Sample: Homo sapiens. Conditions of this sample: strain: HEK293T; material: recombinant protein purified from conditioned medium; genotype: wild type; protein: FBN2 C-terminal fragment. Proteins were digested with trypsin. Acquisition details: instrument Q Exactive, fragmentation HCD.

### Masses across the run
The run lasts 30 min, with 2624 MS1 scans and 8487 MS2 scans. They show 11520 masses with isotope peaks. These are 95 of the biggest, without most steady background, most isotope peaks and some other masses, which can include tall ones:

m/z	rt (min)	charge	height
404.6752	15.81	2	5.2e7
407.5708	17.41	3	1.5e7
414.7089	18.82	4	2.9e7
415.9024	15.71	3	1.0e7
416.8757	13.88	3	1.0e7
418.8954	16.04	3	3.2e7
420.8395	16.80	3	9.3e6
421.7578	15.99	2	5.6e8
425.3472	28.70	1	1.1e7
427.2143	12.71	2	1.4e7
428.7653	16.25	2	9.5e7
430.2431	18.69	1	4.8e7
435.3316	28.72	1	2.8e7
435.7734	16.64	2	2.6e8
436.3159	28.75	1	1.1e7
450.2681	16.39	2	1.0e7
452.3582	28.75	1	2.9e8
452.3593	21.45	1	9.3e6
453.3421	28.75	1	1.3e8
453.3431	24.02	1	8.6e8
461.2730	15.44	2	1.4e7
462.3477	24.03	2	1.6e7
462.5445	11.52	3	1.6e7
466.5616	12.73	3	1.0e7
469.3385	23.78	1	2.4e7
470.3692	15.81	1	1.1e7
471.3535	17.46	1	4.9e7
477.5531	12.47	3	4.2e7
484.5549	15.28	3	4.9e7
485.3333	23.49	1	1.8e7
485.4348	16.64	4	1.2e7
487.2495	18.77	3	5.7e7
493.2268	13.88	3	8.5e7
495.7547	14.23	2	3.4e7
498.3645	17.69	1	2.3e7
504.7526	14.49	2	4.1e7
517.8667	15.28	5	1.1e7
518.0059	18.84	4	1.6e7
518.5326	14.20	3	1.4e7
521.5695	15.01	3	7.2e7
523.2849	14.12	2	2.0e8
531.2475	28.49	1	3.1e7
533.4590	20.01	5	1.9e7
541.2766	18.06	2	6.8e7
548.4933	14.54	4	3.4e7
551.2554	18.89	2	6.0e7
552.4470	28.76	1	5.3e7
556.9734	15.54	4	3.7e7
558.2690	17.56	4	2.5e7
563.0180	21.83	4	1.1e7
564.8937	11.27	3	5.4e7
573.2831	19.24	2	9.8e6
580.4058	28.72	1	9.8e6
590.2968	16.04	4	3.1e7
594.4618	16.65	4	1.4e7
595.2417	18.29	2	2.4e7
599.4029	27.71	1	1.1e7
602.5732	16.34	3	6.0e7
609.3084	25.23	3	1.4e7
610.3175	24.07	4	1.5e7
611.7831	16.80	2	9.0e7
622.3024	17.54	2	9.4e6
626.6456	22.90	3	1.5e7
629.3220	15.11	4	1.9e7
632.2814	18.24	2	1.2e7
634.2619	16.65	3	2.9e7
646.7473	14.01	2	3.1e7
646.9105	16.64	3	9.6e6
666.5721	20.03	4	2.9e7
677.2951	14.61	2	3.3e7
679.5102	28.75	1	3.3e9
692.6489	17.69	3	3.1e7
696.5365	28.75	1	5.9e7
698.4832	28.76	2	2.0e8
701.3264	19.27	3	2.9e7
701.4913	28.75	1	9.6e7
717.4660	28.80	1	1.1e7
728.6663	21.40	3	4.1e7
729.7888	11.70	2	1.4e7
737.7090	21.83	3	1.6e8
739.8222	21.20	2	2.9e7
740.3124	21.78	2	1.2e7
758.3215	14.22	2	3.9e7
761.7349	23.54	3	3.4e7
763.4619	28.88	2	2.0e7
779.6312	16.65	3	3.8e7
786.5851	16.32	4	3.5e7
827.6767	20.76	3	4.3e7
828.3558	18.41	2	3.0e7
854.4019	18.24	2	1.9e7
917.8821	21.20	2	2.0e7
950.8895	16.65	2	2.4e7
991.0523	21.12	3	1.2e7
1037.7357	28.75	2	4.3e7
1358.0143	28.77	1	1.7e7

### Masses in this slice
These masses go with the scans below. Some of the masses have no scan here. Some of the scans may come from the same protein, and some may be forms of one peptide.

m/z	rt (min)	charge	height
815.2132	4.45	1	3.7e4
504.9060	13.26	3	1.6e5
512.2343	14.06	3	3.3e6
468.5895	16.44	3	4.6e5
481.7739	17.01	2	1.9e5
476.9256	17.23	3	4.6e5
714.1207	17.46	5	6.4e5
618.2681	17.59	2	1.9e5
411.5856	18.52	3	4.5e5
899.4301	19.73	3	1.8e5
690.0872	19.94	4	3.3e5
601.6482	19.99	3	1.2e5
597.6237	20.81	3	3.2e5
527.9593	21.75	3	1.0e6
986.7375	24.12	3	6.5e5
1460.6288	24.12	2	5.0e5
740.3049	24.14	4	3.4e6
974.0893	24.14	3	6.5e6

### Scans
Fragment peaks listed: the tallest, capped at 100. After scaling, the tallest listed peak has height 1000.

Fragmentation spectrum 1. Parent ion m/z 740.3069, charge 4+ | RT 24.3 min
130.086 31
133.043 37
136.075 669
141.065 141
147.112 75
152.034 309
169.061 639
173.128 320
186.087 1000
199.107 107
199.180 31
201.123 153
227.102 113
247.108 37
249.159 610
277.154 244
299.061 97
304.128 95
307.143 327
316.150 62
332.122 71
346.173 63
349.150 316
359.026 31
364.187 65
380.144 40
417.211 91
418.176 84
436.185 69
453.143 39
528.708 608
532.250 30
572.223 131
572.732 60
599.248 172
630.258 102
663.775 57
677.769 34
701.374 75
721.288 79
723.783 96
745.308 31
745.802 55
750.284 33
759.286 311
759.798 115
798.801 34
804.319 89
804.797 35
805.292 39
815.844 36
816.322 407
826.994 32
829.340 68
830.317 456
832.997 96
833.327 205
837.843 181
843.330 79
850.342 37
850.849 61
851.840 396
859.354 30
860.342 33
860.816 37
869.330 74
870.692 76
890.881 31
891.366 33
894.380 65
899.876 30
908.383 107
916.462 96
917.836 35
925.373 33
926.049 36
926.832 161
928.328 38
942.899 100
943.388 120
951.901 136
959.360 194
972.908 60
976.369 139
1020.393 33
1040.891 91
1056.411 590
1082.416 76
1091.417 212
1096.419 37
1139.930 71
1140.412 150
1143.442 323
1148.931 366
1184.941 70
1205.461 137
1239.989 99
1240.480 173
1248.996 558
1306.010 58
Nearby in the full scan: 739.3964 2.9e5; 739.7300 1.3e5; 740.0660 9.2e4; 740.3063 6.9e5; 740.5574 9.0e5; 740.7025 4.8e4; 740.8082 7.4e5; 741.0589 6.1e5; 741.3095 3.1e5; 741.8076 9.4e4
ID: GQYLSLDTEVDEENALSPEAC[Carbamidomethyl]YEC[Carbamidomethyl]K with a calcium ion in place of two protons (+37.947 Da) (unlocalised)
Chance of being right: 90%
Runners-up: none found
Source protein: Fibrillin-2 (FBN2, P35556)
Ions assigned:
130.086,y1-NH3+
133.043,imm(C(cam))
136.075,imm(Y)
147.112,y1+
169.061,b2-NH3+
173.128,int(LS-CO)
186.087,b2+
199.107,int(PE-CO)
201.123,int(LS)
227.102,int(PE)
249.159,int(YL-CO)
277.154,int(YL)
307.143,y2+
316.150,int(SLD)
332.122,b3-NH3+
346.173,int(YLS-H2O)
349.150,b3+
364.187,int(YLS)
380.144,y5++
418.176,y3-H2O+
436.185,y3+
453.143,int(C[Carbamidomethyl]YE)
528.708,y8++
572.223,y9++
599.248,y4+
759.286,y5+
830.317,y6+
850.342,y14++
850.849,y14++ M+1
917.836,y15-H2O++
926.832,y15++
959.360,y7+
976.369,y16++
1040.891,y17++
1056.411,y8+
1082.416,y18-H2O++
1091.417,y18++
1139.930,y19-H2O++
1140.412,y19-NH3++
1143.442,y9+
1148.931,y19++
1205.461,y20++
1239.989,y21-H2O++
1240.480,y21-NH3++
1248.996,y21++

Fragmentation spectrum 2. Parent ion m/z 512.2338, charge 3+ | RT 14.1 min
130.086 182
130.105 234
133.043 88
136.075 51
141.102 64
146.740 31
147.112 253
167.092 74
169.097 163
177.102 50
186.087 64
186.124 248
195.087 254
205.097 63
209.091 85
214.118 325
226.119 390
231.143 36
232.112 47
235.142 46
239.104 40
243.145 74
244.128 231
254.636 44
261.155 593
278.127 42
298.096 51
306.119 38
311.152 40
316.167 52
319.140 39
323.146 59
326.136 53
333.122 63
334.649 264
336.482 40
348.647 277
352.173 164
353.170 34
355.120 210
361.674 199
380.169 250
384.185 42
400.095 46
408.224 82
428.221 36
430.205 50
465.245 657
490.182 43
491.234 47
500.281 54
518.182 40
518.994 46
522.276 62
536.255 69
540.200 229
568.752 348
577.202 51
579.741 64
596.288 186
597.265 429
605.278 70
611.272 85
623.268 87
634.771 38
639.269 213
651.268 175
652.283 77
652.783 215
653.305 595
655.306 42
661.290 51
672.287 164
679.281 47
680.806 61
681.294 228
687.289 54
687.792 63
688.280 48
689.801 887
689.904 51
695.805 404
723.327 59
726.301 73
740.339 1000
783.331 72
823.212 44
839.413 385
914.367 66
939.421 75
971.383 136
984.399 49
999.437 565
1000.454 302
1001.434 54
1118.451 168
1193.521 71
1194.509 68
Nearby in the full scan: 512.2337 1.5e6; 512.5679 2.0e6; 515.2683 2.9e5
ID: [Carbamidomethyl]-VGQGHC[Carbamidomethyl]VSGMGFNK
Chance of being right: 85%
Runners-up: none found
Source protein: Fibrillin-2 (FBN2, P35556)
Ions assigned:
130.086,y1-NH3+
133.043,imm(C(cam))
147.112,y1+
167.092,int(GH-CO)
177.102,int(GF-CO)
186.087,int(GQ)
186.124,a2+
195.087,int(GH)
205.097,int(GF)
214.118,b2+
243.145,y2-H2O+
244.128,y2-NH3+
261.155,y2+
298.096,int(HC[Carbamidomethyl])
319.140,int(GFN)
323.146,int(QGH)
333.122,int(SGMG)
348.647,b6++
355.120,int(GHC[Carbamidomethyl])
380.169,int(GQGH)
408.224,y3+
465.245,y4+
536.255,b5+
568.752,y10++
596.288,y5+
597.265,y11++
652.283,y12-H2O++
652.783,y12-NH3++
653.305,y6+
661.290,y12++
681.294,y13-NH3++
689.801,y13++
740.339,y7+
839.413,y8+
999.437,y9+
1193.521,y11+

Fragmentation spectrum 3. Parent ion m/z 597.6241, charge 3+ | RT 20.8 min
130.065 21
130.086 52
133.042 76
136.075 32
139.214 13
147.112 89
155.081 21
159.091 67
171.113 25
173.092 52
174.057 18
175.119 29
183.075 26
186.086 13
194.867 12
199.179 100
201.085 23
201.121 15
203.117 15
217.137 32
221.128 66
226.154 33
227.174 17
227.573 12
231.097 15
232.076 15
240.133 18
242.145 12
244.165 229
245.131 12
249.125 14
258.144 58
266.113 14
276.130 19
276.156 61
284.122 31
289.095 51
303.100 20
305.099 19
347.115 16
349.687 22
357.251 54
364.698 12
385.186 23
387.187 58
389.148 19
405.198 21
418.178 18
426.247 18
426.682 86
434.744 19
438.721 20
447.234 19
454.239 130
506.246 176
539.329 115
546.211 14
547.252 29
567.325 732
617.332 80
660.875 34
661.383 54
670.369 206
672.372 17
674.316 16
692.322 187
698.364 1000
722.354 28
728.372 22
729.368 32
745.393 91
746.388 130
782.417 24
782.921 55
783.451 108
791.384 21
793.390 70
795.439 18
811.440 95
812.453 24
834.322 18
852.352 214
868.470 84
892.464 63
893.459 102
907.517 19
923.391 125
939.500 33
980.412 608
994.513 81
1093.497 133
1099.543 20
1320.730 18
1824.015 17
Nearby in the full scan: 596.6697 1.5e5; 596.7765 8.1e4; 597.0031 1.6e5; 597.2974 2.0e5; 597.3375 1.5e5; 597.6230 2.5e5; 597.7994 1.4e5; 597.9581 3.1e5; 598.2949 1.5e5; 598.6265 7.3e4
ID: REPALMIGAC[Carbamidomethyl]WTEEK
Chance of being right: 99%
Runners-up: none found
Source protein: Calsyntenin-3 (CLSTN3, Q9BQT9)
Ions assigned:
130.086,y1-NH3+
133.042,imm(C(cam))
147.112,y1+
159.091,imm(W)
171.113,int(IG)
217.137,int(LM-CO)
231.097,int(TE)
232.076,int(AC[Carbamidomethyl])
245.131,int(LM)
258.144,y2-H2O+
276.156,y2+
289.095,int(GAC[Carbamidomethyl])
347.115,int(C[Carbamidomethyl]W)
349.687,b6++
387.187,y3-H2O+
405.198,y3+
426.247,a4+
426.682,y6++
434.744,b8++
454.239,b4+
506.246,y4+
539.329,a5+
547.252,y9++
567.325,b5+
670.369,a6+
674.316,y5-H2O+
692.322,y5+
698.364,b6+
783.451,a7+
811.440,b7+
852.352,y6+
868.470,b8+
923.391,y7+
939.500,b9+
980.412,y8+
1093.497,y9+
1099.543,b10+

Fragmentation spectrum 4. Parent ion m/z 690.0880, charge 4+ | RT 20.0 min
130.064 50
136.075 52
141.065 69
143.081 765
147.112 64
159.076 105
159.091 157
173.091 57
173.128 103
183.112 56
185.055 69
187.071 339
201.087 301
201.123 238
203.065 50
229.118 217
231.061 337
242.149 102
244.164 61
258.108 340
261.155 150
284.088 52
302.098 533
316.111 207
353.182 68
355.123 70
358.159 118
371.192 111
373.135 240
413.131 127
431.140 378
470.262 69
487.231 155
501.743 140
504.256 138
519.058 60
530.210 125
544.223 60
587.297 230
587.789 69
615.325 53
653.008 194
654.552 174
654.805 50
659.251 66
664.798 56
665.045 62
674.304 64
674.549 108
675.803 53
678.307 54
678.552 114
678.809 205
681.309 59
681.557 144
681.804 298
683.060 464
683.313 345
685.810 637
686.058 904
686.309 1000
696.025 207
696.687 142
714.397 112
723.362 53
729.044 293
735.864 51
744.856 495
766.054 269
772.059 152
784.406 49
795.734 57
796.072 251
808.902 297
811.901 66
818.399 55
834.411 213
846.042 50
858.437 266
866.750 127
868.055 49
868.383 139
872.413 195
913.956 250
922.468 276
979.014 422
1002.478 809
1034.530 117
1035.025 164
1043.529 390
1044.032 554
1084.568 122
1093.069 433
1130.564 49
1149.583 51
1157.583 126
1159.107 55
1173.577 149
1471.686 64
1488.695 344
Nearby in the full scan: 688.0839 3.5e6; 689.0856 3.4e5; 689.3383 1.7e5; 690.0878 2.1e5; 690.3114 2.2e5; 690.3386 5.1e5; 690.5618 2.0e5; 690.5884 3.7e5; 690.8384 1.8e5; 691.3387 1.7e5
ID: AADDAEVEIQVKPTC[Carbamidomethyl]KPSWQGWNK
Chance of being right: 99%
Runners-up: none found
Source protein: Calsyntenin-3 (CLSTN3, Q9BQT9)
Ions assigned:
143.081,b2+
147.112,y1+
159.076,int(AD-CO)
159.091,imm(W)
173.091,int(AE-CO)
187.071,int(AD)
201.087,int(AE)
201.123,int(EV-CO)
203.065,int(DD-CO)
229.118,int(EV)
231.061,int(DD)
242.149,int(IQ)
258.108,b3+
261.155,y2+
302.098,int(ADD)
316.111,int(DAE)
353.182,int(EIQ-H2O)
355.123,b4-H2O+
358.159,int(EVE)
371.192,int(EIQ)
373.135,b4+
431.140,int(DDAE)
470.262,int(VEIQ)
487.231,y4-NH3+
501.743,y8++
504.256,y4+
653.008,y16+++
696.025,y17+++
729.044,y18+++
744.856,y12++
772.059,y19+++
795.734,y20+++
808.902,y13++
818.399,y6+
858.437,y14++
872.413,y22+++
913.956,y15-NH3++
922.468,y15++
979.014,y16++
1002.478,y8+
1034.530,y17-H2O++
1035.025,y17-NH3++
1043.529,y17++
1044.032,y17++ M+1
1093.069,y18++
1130.564,y9+
1157.583,y19++
1471.686,y12-NH3+
1488.695,y12+

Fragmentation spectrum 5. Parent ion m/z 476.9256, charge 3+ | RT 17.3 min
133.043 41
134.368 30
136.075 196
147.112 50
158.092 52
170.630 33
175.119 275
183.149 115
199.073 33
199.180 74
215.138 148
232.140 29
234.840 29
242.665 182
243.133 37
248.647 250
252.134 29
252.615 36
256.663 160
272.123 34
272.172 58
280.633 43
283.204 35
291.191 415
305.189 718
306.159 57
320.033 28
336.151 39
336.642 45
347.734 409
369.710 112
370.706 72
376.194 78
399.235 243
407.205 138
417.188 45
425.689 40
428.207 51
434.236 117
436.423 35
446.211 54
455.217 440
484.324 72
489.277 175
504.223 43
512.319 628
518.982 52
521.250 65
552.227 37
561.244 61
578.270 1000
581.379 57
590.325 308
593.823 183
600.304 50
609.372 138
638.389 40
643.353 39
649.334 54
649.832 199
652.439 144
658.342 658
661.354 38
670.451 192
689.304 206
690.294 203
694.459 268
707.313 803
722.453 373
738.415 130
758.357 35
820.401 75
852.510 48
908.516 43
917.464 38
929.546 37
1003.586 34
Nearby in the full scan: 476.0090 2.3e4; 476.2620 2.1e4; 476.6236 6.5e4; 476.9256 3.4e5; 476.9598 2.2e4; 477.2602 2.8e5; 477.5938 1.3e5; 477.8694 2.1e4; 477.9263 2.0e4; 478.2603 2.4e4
ID: IERLPLEGNTMR
Chance of being right: 99%
Runners-up: none found
Source protein: Nidogen-1 (NID1, P14543)
Ions assigned:
158.092,y1-NH3+
175.119,y1+
215.138,a2+
243.133,b2+
252.615,y4-NH3++
256.663,b4++
280.633,y5-H2O++
305.189,b5++
306.159,y2+
399.235,b3+
407.205,y3+
484.324,a4+
504.223,y4-NH3+
512.319,b4+
521.250,y4+
561.244,y5-NH3+
578.270,y5+
581.379,a5+
593.823,y10++
609.372,b5+
649.334,y11-H2O++
649.832,y11-NH3++
658.342,y11++
689.304,y6-H2O+
690.294,y6-NH3+
694.459,a6+
707.313,y6+
722.453,b6+
820.401,y7+
908.516,b8+

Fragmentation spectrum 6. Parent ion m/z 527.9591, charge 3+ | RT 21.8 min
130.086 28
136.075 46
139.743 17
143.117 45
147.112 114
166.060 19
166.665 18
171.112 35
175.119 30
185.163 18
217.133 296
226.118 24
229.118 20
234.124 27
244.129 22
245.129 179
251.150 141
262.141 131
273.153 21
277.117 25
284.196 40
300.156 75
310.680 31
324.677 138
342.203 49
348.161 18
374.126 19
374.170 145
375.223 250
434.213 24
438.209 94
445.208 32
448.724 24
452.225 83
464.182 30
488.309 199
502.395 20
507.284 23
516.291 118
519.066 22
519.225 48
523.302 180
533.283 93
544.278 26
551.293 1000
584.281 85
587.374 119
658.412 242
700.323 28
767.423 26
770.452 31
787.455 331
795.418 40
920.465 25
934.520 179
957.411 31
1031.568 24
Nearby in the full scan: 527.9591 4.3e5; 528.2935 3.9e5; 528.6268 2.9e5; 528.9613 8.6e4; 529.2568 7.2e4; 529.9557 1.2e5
ID: LHGSGVPFEAVILDK
Chance of being right: 99%
Runners-up: none found
Source protein: Calsyntenin-3 (CLSTN3, Q9BQT9)
Ions assigned:
130.086,y1-NH3+
143.117,int(AV-CO)
147.112,y1+
171.112,int(AV)
217.133,int(PF-CO)
229.118,int(LD)
244.129,y2-H2O+
245.129,int(PF)
251.150,b2+
262.141,y2+
277.117,int(FE)
284.196,int(AVI)
300.156,int(EAV)
324.677,b7++
342.203,int(ILD)
374.170,int(PFE)
375.223,y3+
434.213,b5-H2O+
445.208,int(PFEA)
452.225,b5+
488.309,y4+
507.284,y9-H2O++
516.291,y9++
523.302,a6+
533.283,b6-H2O+
544.278,int(PFEAV)
551.293,b6+
587.374,y5+
658.412,y6+
767.423,a8+
787.455,y7+
795.418,b8+
934.520,y8+
1031.568,y9+

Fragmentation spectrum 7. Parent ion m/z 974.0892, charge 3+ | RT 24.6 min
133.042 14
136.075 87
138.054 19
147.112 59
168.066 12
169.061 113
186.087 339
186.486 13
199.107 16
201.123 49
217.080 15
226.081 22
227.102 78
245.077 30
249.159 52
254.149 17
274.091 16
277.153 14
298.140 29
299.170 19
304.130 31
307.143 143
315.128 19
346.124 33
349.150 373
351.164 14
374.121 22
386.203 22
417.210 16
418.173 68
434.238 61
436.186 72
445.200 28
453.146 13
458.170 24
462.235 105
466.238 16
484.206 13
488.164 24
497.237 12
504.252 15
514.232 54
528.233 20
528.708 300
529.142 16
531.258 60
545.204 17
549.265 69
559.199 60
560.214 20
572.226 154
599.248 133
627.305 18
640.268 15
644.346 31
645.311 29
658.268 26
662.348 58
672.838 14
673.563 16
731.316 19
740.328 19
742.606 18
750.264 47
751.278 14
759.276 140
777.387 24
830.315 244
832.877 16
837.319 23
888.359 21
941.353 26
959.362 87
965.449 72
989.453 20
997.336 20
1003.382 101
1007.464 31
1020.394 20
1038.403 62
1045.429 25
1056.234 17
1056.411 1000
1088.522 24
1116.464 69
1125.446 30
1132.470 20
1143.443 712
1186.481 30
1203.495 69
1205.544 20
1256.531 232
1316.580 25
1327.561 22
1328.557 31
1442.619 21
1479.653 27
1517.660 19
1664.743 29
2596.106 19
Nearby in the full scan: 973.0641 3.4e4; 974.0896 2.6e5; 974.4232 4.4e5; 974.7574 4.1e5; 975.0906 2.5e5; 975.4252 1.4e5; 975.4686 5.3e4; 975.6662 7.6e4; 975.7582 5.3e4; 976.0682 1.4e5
Compared with scan 1, the neutral mass is about 37.95 Da lighter. The peaks in common include scan 1's y4+, y5+, y6+, y7+, y8+, y8++, y9+ and y9++. Shifted by that mass, divided by the ion's charge: that scan's y20++ to 1186.481.
ID: GQYLSLDTEVDEENALSPEAC[Carbamidomethyl]YEC[Carbamidomethyl]K
Chance of being right: 99%
Runners-up: none found
Source protein: Fibrillin-2 (FBN2, P35556)
Ions assigned:
133.042,imm(C(cam))
136.075,imm(Y)
147.112,y1+
169.061,b2-NH3+
186.087,b2+
199.107,int(PE-CO)
201.123,int(LS)
217.080,int(DT)
227.102,int(PE)
245.077,int(DE)
249.159,int(YL-CO)
277.153,int(YL)
298.140,int(PEA)
299.170,int(NAL)
307.143,y2+
315.128,int(ENA)
346.124,int(DTE)
349.150,b3+
374.121,int(DEE)
386.203,int(NALS)
418.173,y3-H2O+
434.238,a4+
436.186,y3+
453.146,int(C[Carbamidomethyl]YE)
458.170,int(PEAC[Carbamidomethyl])
462.235,b4+
488.164,int(DEEN)
528.708,y8++
531.258,b5-H2O+
549.265,b5+
572.226,y9++
599.248,y4+
644.346,b6-H2O+
662.348,b6+
759.276,y5+
830.315,y6+
941.353,y7-H2O+
959.362,y7+
989.453,b9-H2O+
1007.464,b9+
1038.403,y8-H2O+
1056.411,y8+
1088.522,b10-H2O+
1125.446,y9-H2O+
1143.443,y9+
1186.481,y20++
1256.531,y10+
1327.561,y11+
1328.557,y11+ M+1
1479.653,b13+
1664.743,b15+
2596.106,b23-H2O+

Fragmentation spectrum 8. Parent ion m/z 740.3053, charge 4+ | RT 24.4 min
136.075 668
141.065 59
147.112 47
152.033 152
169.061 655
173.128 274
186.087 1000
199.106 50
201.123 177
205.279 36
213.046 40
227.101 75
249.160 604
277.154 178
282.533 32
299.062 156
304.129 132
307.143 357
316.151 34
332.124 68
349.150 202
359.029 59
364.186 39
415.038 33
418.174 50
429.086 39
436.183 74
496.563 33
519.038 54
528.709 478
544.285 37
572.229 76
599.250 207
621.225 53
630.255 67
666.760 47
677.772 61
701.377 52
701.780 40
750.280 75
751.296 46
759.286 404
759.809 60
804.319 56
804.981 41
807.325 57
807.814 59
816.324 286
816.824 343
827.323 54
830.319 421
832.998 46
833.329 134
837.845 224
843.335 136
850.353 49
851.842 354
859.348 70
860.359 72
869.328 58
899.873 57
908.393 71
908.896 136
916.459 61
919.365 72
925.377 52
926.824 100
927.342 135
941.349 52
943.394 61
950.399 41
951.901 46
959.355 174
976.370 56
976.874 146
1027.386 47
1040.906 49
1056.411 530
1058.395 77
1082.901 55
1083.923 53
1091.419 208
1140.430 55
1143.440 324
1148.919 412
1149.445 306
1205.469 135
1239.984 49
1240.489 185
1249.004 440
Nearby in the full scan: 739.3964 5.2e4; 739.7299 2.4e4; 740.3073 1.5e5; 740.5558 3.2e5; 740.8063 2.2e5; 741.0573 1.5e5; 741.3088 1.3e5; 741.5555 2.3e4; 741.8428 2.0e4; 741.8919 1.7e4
Same precursor as scan 1 and at about the same time. The peaks in common include scan 1's y14++, y15++, y16++, y17++, y18++, y19++, y20++ and y21++.
ID: GQYLSLDTEVDEENALSPEAC[Carbamidomethyl]YEC[Carbamidomethyl]K + a calcium ion in place of two protons (+37.947 Da) (site open)
Chance of being right: 90%
Runners-up: none found
Source protein: Fibrillin-2 (FBN2, P35556)
Ions assigned:
136.075,imm(Y)
147.112,y1+
169.061,b2-NH3+
173.128,int(LS-CO)
186.087,b2+
199.106,int(PE-CO)
201.123,int(LS)
227.101,int(PE)
249.160,int(YL-CO)
277.154,int(YL)
307.143,y2+
316.151,int(SLD)
332.124,b3-NH3+
349.150,b3+
364.186,int(YLS)
418.174,y3-H2O+
436.183,y3+
528.709,y8++
572.229,y9++
599.250,y4+
750.280,int(PEAC[Carbamidomethyl]YE)
759.286,y5+
830.319,y6+
850.353,y14++
926.824,y15++
941.349,y7-H2O+
959.355,y7+
976.370,y16++
1040.906,y17++
1056.411,y8+
1082.901,y18-NH3++
1091.419,y18++
1140.430,y19-NH3++
1143.440,y9+
1148.919,y19++
1205.469,y20++
1239.984,y21-H2O++
1240.489,y21-NH3++
1249.004,y21++

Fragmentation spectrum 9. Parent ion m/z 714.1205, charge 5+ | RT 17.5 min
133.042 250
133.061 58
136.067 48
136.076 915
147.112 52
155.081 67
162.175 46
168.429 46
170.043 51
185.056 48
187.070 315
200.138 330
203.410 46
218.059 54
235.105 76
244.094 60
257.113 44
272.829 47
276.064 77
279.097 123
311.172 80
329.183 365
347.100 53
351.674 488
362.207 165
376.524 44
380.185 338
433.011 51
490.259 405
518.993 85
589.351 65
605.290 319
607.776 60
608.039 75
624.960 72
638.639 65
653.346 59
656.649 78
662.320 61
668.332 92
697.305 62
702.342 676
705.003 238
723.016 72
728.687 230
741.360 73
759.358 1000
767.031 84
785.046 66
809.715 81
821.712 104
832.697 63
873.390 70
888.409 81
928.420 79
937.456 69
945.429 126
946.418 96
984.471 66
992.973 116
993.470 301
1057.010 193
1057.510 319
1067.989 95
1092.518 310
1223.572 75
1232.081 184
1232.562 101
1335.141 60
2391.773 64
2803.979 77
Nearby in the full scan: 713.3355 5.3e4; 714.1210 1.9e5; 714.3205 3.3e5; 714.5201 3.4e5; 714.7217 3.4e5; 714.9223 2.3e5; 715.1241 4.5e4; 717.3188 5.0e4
ID: AKEPVDC[Carbamidomethyl]EAQKEHTFTIQAYDC[Carbamidomethyl]GEGPDGANTK
Chance of being right: 90%
Runners-up: none found
Source protein: Calsyntenin-3 (CLSTN3, Q9BQT9)
Ions assigned:
133.042,imm(C(cam))
136.076,imm(Y)
147.112,y1+
155.081,int(GP)
187.070,int(GE)
200.138,b2+
218.059,int(C[Carbamidomethyl]G)
244.094,int(GEG)
276.064,int(DC[Carbamidomethyl])
279.097,int(YD)
311.172,b3-H2O+
329.183,b3+
347.100,int(C[Carbamidomethyl]GE)
351.674,y7++
362.207,y3+
380.185,y8++
490.259,y5+
605.290,y6+
662.320,b17+++
702.342,y7+
705.003,b18+++
728.687,b19+++
741.360,y8-H2O+
759.358,y8+
888.409,y9+
945.429,y10+
984.471,b17-NH3++
992.973,b17++
1057.010,b18++
1057.510,b18++ M+1
1092.518,b19++

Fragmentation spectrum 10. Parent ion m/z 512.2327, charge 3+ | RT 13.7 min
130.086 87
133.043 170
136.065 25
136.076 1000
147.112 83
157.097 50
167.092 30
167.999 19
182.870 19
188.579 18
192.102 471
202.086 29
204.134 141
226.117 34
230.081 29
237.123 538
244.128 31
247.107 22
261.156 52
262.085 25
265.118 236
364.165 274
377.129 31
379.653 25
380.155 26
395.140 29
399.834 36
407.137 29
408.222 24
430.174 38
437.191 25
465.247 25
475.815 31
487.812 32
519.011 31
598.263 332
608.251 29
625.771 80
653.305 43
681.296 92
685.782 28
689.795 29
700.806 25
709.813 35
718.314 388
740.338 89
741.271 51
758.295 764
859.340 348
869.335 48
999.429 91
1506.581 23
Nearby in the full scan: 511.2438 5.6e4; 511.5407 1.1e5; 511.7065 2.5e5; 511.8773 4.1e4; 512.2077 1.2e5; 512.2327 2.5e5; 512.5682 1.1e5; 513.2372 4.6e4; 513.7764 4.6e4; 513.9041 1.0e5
Same precursor as scan 2 and at about the same time. A modification may sit on another residue here, which would move the fragments between the two sites. Shared peaks include that scan's y1+, y2+, y3+, y4+, y6+, y7+ and y9+.
ID: VGQGH[Carbamidomethyl]C[Carbamidomethyl]VSGMGFNK
Chance of being right: 70%
Runners-up: none found
Source protein: Fibrillin-2 (FBN2, P35556), if the peptide is right
Ions assigned:
130.086,y1-NH3+
133.043,imm(C(cam))
147.112,y1+
157.097,b2+
244.128,y2-NH3+
261.156,y2+
408.222,y3+
465.247,y4+
625.771,y11++
653.305,y6+
685.782,b13-H2O++
689.795,y12++
718.314,y13++
740.338,y7+
999.429,y9+

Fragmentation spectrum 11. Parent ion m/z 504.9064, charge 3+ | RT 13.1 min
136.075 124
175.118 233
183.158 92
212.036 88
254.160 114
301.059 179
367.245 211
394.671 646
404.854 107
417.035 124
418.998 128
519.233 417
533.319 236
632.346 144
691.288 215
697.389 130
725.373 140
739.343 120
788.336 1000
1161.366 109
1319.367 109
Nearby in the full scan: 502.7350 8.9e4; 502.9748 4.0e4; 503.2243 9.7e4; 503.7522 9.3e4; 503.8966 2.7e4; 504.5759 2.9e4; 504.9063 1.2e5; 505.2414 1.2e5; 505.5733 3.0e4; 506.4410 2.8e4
ID: RPLPC[Carbamidomethyl]TPGDC[Carbamidomethyl]PSR
Chance of being right: 99%
Runners-up: none found
Source protein: E3 ubiquitin-protein ligase CBL (CBL, P22681)
Ions assigned:
175.118,y1+
254.160,b2+
367.245,b3+
394.671,y7++
519.233,y4+
691.288,y6+
725.373,b6+
788.336,y7+

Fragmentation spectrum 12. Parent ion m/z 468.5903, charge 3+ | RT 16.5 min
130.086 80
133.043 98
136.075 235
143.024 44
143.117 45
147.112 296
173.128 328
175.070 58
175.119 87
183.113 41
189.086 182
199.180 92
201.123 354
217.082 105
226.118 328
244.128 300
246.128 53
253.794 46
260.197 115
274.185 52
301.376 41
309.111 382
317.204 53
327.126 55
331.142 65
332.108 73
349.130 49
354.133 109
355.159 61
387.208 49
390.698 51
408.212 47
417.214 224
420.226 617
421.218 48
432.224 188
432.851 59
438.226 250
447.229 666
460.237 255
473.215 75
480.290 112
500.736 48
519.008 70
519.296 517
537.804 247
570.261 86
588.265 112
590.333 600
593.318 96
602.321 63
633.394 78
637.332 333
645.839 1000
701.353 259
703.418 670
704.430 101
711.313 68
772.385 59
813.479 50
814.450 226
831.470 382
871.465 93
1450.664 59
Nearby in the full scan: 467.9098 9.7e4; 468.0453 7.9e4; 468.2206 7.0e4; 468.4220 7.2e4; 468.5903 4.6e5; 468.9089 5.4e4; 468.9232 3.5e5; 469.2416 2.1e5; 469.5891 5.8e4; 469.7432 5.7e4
ID: ISEDKQLAVC[Carbamidomethyl]LK
Chance of being right: 99%
Runners-up: none found
Source protein: C1GALT1-specific chaperone 1 (C1GALT1C1, Q96EU7)
Ions assigned:
130.086,y1-NH3+
133.043,imm(C(cam))
147.112,y1+
173.128,a2+
183.113,b2-H2O+
189.086,int(SE-CO)
201.123,b2+
217.082,int(SE)
244.128,int(DK)
260.197,y2+
331.142,int(AVC[Carbamidomethyl])
332.108,int(SED)
420.226,y3+
480.290,y8++
519.296,y4+
537.804,y9++
590.333,y5+
593.318,y10-H2O++
602.321,y10++
637.332,y11-NH3++
645.839,y11++
701.353,b6+
703.418,y6+
814.450,y7-NH3+
831.470,y7+

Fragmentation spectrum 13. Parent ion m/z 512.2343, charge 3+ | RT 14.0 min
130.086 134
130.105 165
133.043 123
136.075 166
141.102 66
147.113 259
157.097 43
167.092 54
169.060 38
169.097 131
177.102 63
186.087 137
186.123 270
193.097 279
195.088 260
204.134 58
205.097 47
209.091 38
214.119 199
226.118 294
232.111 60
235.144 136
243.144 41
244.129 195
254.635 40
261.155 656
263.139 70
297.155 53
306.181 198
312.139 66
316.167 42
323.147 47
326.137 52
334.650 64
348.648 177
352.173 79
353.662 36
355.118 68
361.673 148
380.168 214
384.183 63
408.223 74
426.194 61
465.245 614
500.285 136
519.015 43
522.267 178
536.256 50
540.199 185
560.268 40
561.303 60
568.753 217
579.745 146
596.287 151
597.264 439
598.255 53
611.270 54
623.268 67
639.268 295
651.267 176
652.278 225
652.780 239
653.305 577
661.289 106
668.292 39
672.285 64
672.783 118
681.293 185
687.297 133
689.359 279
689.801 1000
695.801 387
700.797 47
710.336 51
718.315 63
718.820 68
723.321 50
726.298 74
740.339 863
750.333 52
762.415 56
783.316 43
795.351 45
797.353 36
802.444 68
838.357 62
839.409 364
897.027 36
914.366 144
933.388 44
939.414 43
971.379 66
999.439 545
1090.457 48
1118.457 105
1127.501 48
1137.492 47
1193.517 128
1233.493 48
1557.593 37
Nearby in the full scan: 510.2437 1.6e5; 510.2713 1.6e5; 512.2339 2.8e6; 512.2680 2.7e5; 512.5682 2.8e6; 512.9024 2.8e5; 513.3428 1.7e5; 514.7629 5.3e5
Same precursor as scan 2 and at about the same time. Shared peaks include scan 2's y7+, y8+, y9+, y10++, y11+, y11++, y12++ and y13++.
ID: [Carbamidomethyl]-VGQGHC[Carbamidomethyl]VSGMGFNK
Chance of being right: 85%
Runners-up: none found
Source protein: Fibrillin-2 (FBN2, P35556)
Ions assigned:
130.086,y1-NH3+
133.043,imm(C(cam))
147.113,y1+
157.097,b1+
167.092,int(GH-CO)
177.102,int(GF-CO)
186.087,int(GQ)
186.123,a2+
195.088,int(GH)
205.097,int(GF)
214.119,b2+
243.144,y2-H2O+
244.129,y2-NH3+
261.155,y2+
323.147,int(QGH)
348.648,b6++
355.118,int(GHC[Carbamidomethyl])
380.168,int(GQGH)
408.223,y3+
465.245,y4+
536.256,b5+
568.753,y10++
596.287,y5+
597.264,y11++
652.780,y12-NH3++
653.305,y6+
661.289,y12++
681.293,y13-NH3++
689.801,y13++
740.339,y7+
795.351,b7+
839.409,y8+
939.414,b9+
999.439,y9+
1193.517,y11+

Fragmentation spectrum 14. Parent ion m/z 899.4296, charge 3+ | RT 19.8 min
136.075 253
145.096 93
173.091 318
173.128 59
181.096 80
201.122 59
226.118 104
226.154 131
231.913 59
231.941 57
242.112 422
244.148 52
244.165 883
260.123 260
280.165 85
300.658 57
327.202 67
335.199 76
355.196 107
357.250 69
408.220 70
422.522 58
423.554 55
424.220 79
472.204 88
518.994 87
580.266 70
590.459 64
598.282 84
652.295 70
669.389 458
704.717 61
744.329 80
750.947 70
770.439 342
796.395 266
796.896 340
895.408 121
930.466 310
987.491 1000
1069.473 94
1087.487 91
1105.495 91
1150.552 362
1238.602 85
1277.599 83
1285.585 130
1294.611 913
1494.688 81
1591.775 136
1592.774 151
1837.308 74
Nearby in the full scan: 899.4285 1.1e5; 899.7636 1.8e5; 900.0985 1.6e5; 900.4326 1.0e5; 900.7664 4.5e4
ID: TASISSSPSEGTPTVGSYGC[Carbamidomethyl]TPQSLPK
Chance of being right: 90%
Runners-up: none found
Source protein: La-related protein 1 (LARP1, Q6PKG0)
Ions assigned:
136.075,imm(Y)
145.096,a2+
173.091,b2+
173.128,int(SI-CO)
201.122,int(SI)
226.118,int(PQ)
226.154,y2-H2O+
242.112,b3-H2O+
244.165,y2+
260.123,b3+
335.199,y6++
355.196,b4-H2O+
357.250,y3+
472.204,int(PSEGT)
669.389,y6+
770.439,y7+
796.395,y15++
796.896,y15++ M+1
930.466,y8+
987.491,y9+
1087.487,b12-H2O+
1105.495,b12+
1150.552,y10+
1285.585,b14-H2O+
1294.611,y12+
1591.775,y15+
1592.774,y15+ M+1

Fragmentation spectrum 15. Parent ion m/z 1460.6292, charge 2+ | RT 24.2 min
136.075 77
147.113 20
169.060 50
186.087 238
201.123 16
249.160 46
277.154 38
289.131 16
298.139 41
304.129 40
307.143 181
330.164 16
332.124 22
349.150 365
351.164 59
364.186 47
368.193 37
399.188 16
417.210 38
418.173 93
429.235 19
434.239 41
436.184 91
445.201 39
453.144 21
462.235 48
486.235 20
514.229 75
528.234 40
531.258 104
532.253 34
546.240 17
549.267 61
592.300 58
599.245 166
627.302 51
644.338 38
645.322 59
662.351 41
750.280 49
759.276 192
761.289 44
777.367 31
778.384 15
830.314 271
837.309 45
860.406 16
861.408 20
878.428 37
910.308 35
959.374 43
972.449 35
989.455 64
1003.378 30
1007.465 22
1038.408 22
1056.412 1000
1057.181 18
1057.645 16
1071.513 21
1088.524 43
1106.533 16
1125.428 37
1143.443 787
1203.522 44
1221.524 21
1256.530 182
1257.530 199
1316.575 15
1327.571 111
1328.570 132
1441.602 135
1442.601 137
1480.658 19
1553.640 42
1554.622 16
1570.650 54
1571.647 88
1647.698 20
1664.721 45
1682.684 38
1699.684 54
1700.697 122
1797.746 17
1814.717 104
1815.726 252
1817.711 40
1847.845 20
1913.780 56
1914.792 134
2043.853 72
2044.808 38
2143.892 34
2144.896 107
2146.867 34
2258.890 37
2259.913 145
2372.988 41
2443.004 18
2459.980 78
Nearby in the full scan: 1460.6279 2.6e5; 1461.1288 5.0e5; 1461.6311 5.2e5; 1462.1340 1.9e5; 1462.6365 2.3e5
Same neutral mass as scan 7, in a different charge state and at about the same time. Shared peaks include scan 7's y4+, y5+, y6+, y7+, y8+, y9+, y10+ and y11+.
ID: GQYLSLDTEVDEENALSPEAC[Carbamidomethyl]YEC[Carbamidomethyl]K
Chance of being right: 99%
Runners-up: none found
Source protein: Fibrillin-2 (FBN2, P35556)
Ions assigned:
136.075,imm(Y)
147.113,y1+
169.060,b2-NH3+
186.087,b2+
201.123,int(LS)
249.160,int(YL-CO)
277.154,int(YL)
289.131,y2-H2O+
298.139,int(PEA)
307.143,y2+
330.164,int(LDT)
332.124,b3-NH3+
349.150,b3+
364.186,int(YLS)
418.173,y3-H2O+
429.235,int(LSLD)
434.239,a4+
436.184,y3+
445.201,b4-NH3+
453.144,int(C[Carbamidomethyl]YE)
462.235,b4+
531.258,b5-H2O+
549.267,b5+
599.245,y4+
644.338,b6-H2O+
645.322,b6-NH3+
662.351,b6+
759.276,y5+
777.367,b7+
830.314,y6+
860.406,b8-H2O+
861.408,b8-NH3+
878.428,b8+
959.374,y7+
989.455,b9-H2O+
1007.465,b9+
1038.408,y8-H2O+
1056.412,y8+
1088.524,b10-H2O+
1106.533,b10+
1125.428,y9-H2O+
1143.443,y9+
1256.530,y10+
1257.530,y10+ M+1
1327.571,y11+
1328.570,y11+ M+1
1441.602,y12+
1442.601,y12+ M+1
1553.640,y13-NH3+
1570.650,y13+
1571.647,y13+ M+1
1647.698,b15-NH3+
1664.721,b15+
1682.684,y14-NH3+
1699.684,y14+
1814.717,y15+
1847.845,b17-NH3+
1913.780,y16+
2143.892,y18+
2258.890,y19+

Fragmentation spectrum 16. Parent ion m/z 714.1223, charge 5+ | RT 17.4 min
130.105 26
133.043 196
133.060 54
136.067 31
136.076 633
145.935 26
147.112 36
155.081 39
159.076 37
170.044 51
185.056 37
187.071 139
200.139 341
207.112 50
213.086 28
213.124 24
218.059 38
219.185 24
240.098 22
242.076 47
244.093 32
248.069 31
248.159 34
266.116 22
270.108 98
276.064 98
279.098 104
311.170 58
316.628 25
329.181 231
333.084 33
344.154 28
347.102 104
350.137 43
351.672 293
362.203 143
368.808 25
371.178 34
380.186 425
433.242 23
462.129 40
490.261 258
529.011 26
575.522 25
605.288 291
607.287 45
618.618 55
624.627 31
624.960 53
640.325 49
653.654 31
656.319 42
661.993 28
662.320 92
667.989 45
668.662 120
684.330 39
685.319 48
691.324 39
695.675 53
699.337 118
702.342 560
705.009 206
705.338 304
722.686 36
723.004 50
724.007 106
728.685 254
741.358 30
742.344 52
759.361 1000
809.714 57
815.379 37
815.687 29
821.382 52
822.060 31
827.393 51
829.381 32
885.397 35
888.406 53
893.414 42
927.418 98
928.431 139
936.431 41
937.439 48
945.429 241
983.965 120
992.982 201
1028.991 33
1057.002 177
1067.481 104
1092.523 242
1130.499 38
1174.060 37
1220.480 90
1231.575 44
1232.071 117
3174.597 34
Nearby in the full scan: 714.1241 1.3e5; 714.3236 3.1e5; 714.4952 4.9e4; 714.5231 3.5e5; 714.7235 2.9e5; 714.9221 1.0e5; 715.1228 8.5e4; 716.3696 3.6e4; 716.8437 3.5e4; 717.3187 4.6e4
Same precursor as scan 9 and at about the same time. Recurring here: that scan's y5+, y6+, y7+, y7++, y8+, y8++, y9+ and y10+.
ID: AKEPVDC[Carbamidomethyl]EAQKEHTFTIQAYDC[Carbamidomethyl]GEGPDGANTK
Chance of being right: 99%
Runners-up: none found
Source protein: Calsyntenin-3 (CLSTN3, Q9BQT9)
Ions assigned:
133.043,imm(C(cam))
136.076,imm(Y)
147.112,y1+
155.081,int(GP)
159.076,int(GE-CO)
187.071,int(GE)
200.139,b2+
213.086,int(PD)
218.059,int(C[Carbamidomethyl]G)
244.093,int(GEG)
248.069,int(DC[Carbamidomethyl]-CO)
248.159,y2+
270.108,int(GPD)
276.064,int(DC[Carbamidomethyl])
279.098,int(YD)
311.170,b3-H2O+
329.181,b3+
333.084,int(DC[Carbamidomethyl]G)
344.154,int(GANT)
347.102,int(C[Carbamidomethyl]GE)
350.137,int(AYD)
351.672,y7++
362.203,y3+
371.178,y8-H2O++
380.186,y8++
433.242,y4+
462.129,int(DC[Carbamidomethyl]GE)
490.261,y5+
605.288,y6+
624.627,b16+++
624.960,b16+++ M+1
640.325,b6+
662.320,b17+++
684.330,y7-H2O+
685.319,y7-NH3+
702.342,y7+
705.009,b18+++
705.338,b18+++ M+1
728.685,b19+++
741.358,y8-H2O+
742.344,y8-NH3+
759.361,y8+
821.382,b21+++
888.406,y9+
927.418,y10-H2O+
936.431,b16++
945.429,y10+
983.965,b17-H2O++
992.982,b17++
1057.002,b18++
1092.523,b19++
1174.060,b20++
1220.480,y12+
1231.575,b21++
1232.071,b21++ M+1

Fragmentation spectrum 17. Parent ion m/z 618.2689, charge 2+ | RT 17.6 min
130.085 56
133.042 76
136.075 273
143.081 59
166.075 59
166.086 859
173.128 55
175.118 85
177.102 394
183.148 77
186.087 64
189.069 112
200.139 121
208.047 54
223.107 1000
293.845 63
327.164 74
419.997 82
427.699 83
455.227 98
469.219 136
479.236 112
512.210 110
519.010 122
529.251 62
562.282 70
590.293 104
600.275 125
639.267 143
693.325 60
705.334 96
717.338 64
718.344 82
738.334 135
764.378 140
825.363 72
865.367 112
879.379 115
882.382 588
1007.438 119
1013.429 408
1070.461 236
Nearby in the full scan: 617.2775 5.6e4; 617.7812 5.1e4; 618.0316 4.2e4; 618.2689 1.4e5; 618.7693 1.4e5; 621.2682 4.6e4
ID: VGQGHC[Carbamidomethyl]VSGMGF
Chance of being right: 99%
Runners-up: none found
Source protein: Fibrillin-2 (FBN2, P35556)
Ions assigned:
133.042,imm(C(cam))
166.086,y1+
186.087,int(GQ)
189.069,int(GM)
223.107,y2+
479.236,b5+
639.267,b6+
738.334,b7+
825.363,b8+
865.367,b9-NH3+
882.382,b9+
1013.429,b10+

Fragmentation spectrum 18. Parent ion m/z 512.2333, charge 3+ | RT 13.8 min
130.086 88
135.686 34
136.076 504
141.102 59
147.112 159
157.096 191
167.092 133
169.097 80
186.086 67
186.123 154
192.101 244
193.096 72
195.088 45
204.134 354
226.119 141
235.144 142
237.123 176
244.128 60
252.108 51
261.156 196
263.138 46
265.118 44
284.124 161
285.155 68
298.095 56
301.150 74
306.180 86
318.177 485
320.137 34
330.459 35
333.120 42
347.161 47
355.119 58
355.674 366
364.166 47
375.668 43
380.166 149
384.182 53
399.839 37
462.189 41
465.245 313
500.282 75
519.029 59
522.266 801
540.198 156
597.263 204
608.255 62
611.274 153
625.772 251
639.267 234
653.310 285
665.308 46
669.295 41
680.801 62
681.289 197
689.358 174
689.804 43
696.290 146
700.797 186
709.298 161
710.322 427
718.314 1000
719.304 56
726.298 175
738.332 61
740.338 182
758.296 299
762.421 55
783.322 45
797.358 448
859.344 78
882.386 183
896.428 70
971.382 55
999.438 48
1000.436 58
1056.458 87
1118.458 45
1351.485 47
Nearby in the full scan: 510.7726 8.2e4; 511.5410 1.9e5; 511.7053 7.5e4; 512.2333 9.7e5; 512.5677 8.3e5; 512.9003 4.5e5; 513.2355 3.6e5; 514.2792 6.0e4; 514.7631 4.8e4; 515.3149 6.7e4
Against scan 17, the neutral mass is about 299.15 Da heavier. Shared peaks include scan 17's b6+, b7+ and b9+. Shifted by that mass: scan 17's y1+ to 465.245 (y3+ here), y2+ to 522.266 (y4+ here).
ID: VGQGHC[Carbamidomethyl]VSGMGFNK[Carbamidomethyl]
Chance of being right: 65%
Runners-up: none found
Source protein: Fibrillin-2 (FBN2, P35556), if the peptide is right
Ions assigned:
157.096,b2+
167.092,int(GH-CO)
186.086,int(GQ)
186.123,y1-H2O+
195.088,int(GH)
204.134,y1+
226.119,int(VSG-H2O)
244.128,int(VSG)
285.155,b3+
298.095,int(HC[Carbamidomethyl])
301.150,y2-NH3+
318.177,y2+
320.137,b6++
333.120,int(SGMG)
355.119,int(GHC[Carbamidomethyl])
380.166,int(GQGH)
465.245,y3+
522.266,y4+
597.263,y10++
611.274,a6+
625.772,y11++
639.267,b6+
653.310,y5+
680.801,y12-H2O++
681.289,y12-NH3++
689.804,y12++
710.322,y6+
718.314,y13++
738.332,b7+
797.358,y7+
882.386,b9+
896.428,y8+
1056.458,y9+

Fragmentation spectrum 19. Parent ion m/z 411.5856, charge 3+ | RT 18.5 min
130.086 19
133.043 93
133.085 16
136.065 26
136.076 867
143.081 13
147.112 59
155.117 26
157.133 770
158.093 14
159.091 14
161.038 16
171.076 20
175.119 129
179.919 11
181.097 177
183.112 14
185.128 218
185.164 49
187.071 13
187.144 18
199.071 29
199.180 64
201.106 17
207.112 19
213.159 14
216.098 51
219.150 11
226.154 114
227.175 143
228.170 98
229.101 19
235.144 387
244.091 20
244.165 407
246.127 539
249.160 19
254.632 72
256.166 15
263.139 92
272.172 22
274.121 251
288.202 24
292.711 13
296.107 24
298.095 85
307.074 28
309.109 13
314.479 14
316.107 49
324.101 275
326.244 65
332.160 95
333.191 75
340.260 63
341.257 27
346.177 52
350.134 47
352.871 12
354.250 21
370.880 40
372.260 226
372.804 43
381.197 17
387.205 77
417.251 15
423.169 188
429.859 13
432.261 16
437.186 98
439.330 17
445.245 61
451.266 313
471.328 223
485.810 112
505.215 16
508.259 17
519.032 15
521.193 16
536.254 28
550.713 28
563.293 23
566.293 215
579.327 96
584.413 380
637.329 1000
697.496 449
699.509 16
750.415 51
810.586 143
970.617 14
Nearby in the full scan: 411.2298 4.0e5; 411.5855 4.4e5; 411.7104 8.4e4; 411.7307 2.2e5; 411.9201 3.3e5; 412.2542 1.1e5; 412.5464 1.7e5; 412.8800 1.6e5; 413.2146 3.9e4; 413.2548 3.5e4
ID: VYC[Carbamidomethyl]IILVKPK
Chance of being right: 99%
Runners-up: none found
Source protein: C1GALT1-specific chaperone 1 (C1GALT1C1, Q96EU7)
Ions assigned:
130.086,y1-NH3+
133.043,imm(C(cam))
136.076,imm(Y)
147.112,y1+
226.154,y2-H2O+
235.144,a2+
244.165,y2+
263.139,b2+
292.711,y5++
326.244,int(ILV)
340.260,int(IIL)
341.257,int(LVK)
354.250,y3-H2O+
372.260,y3+
387.205,int(C[Carbamidomethyl]II)
423.169,b3+
437.186,int(YC[Carbamidomethyl]I)
439.330,int(IILV)
471.328,y4+
485.810,y8++
508.259,a4+
536.254,b4+
584.413,y5+
697.496,y6+
810.586,y7+
970.617,y8+

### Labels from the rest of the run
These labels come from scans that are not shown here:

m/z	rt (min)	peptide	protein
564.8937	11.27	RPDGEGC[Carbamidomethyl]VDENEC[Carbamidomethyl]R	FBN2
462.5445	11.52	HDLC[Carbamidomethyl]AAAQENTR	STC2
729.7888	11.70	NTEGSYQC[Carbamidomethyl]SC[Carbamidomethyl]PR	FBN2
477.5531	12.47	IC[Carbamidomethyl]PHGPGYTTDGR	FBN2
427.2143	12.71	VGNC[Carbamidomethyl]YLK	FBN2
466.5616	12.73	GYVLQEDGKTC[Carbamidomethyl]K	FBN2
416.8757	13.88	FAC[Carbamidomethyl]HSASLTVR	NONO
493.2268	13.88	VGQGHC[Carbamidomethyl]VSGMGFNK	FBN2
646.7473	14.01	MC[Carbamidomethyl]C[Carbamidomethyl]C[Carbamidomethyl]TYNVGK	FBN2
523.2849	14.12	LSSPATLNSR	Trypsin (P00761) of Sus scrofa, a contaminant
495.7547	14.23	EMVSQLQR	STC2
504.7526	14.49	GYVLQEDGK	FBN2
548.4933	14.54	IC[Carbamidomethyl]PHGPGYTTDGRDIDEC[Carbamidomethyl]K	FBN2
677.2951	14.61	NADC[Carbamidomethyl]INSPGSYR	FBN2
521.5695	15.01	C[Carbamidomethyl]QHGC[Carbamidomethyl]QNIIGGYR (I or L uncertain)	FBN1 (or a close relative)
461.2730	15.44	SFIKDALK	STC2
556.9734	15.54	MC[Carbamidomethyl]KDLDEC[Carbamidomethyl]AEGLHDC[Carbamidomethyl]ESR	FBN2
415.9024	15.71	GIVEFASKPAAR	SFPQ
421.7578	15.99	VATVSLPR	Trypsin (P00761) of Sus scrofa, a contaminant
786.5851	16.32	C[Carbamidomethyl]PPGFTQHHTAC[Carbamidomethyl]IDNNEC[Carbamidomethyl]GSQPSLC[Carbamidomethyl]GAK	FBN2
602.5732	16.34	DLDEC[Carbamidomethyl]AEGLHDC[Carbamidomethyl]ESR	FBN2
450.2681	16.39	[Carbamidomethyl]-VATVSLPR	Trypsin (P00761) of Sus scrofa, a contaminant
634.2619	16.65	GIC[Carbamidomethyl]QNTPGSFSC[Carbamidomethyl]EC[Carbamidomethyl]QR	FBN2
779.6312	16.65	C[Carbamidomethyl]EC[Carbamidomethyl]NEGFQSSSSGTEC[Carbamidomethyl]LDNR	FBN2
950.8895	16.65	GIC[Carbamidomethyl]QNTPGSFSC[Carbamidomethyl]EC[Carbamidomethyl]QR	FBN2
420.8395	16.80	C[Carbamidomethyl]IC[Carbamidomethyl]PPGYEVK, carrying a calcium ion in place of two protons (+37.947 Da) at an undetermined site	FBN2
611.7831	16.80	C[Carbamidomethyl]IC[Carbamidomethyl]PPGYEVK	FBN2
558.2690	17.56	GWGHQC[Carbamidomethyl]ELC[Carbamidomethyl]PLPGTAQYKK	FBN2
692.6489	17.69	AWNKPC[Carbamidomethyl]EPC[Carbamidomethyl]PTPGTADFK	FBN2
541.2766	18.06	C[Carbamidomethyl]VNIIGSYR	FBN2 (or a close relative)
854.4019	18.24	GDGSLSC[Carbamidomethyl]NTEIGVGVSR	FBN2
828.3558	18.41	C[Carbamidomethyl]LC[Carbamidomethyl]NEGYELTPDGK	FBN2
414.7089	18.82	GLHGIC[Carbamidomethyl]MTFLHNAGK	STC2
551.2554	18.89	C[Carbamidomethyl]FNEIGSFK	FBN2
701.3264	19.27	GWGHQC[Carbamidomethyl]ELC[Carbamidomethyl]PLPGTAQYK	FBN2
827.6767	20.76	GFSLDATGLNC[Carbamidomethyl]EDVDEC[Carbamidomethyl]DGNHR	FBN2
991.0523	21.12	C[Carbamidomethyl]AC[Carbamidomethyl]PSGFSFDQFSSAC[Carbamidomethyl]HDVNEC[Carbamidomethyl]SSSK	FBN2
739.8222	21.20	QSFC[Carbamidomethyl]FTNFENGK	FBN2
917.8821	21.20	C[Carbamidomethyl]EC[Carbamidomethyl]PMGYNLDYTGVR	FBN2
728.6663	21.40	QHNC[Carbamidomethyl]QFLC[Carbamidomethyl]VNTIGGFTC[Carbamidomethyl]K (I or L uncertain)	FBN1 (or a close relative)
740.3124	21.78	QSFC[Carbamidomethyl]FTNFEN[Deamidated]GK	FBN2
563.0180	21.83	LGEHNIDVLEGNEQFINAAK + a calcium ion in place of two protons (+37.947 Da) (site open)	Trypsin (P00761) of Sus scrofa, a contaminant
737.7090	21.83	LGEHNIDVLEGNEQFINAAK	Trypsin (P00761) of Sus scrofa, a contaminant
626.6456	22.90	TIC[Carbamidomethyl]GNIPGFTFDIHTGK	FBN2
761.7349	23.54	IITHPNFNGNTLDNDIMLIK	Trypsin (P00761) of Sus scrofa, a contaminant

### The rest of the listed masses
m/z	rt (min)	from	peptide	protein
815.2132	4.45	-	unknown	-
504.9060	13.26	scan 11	RPLPC[Carbamidomethyl]TPGDC[Carbamidomethyl]PSR	CBL
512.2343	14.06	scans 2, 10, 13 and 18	[Carbamidomethyl]-VGQGHC[Carbamidomethyl]VSGMGFNK	FBN2
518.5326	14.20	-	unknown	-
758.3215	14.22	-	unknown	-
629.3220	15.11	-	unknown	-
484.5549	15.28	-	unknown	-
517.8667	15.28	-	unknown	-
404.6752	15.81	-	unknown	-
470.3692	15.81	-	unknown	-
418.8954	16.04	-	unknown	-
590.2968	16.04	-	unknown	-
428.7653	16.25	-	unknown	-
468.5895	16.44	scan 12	ISEDKQLAVC[Carbamidomethyl]LK	C1GALT1C1
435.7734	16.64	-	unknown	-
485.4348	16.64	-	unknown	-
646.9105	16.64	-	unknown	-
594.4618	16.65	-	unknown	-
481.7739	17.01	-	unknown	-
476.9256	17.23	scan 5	IERLPLEGNTMR	NID1
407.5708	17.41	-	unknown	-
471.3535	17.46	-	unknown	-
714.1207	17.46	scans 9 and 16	AKEPVDC[Carbamidomethyl]EAQKEHTFTIQAYDC[Carbamidomethyl]GEGPDGANTK	CLSTN3
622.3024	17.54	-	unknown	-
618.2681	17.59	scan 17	VGQGHC[Carbamidomethyl]VSGMGF	FBN2
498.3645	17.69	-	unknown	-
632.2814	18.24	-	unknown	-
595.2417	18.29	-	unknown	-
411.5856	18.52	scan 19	VYC[Carbamidomethyl]IILVKPK	C1GALT1C1
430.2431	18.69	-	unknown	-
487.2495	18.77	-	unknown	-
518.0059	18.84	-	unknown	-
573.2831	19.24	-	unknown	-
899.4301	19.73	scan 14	TASISSSPSEGTPTVGSYGC[Carbamidomethyl]TPQSLPK	LARP1
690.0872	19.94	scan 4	AADDAEVEIQVKPTC[Carbamidomethyl]KPSWQGWNK	CLSTN3
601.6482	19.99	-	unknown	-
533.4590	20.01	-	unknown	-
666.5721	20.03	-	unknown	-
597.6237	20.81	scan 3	REPALMIGAC[Carbamidomethyl]WTEEK	CLSTN3
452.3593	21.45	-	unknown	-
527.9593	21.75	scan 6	LHGSGVPFEAVILDK	CLSTN3
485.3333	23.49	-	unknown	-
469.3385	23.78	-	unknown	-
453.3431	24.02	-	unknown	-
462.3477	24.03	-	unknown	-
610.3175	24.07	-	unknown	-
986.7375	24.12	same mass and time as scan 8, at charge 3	GQYLSLDTEVDEENALSPEAC[Carbamidomethyl]YEC[Carbamidomethyl]K and a calcium ion in place of two protons (+37.947 Da), position not fixed by the fragments	FBN2
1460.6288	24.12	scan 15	GQYLSLDTEVDEENALSPEAC[Carbamidomethyl]YEC[Carbamidomethyl]K	FBN2
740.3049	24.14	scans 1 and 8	GQYLSLDTEVDEENALSPEAC[Carbamidomethyl]YEC[Carbamidomethyl]K and a calcium ion in place of two protons (+37.947 Da), position not fixed by the fragments	FBN2
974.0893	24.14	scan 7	GQYLSLDTEVDEENALSPEAC[Carbamidomethyl]YEC[Carbamidomethyl]K	FBN2
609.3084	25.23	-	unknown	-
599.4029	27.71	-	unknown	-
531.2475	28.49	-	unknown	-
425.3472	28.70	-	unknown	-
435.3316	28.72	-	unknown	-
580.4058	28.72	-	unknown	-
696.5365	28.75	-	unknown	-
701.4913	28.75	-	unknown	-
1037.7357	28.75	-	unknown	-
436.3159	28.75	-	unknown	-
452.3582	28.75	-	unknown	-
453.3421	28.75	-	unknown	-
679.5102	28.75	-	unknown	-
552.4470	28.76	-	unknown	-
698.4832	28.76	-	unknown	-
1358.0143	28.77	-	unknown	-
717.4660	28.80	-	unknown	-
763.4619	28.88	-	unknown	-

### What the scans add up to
- Scans 1, 2, 7, 8, 13, 15 and 17: 3 peptides of Fibrillin-2 (FBN2, P35556). These scans cover residues 2728-2766 of its 2912 residues. Scans 10 and 18 may belong here too.
- Scans 3, 4, 6, 9 and 16: 4 peptides of Calsyntenin-3 (CLSTN3, Q9BQT9). These scans cover residues 70-84, 93-124, 228-251 and 484-498 of its 956 residues.
- Scans 12 and 19: 2 peptides of C1GALT1-specific chaperone 1 (C1GALT1C1, Q96EU7). These scans cover residues 69-78 and 217-228 of its 318 residues.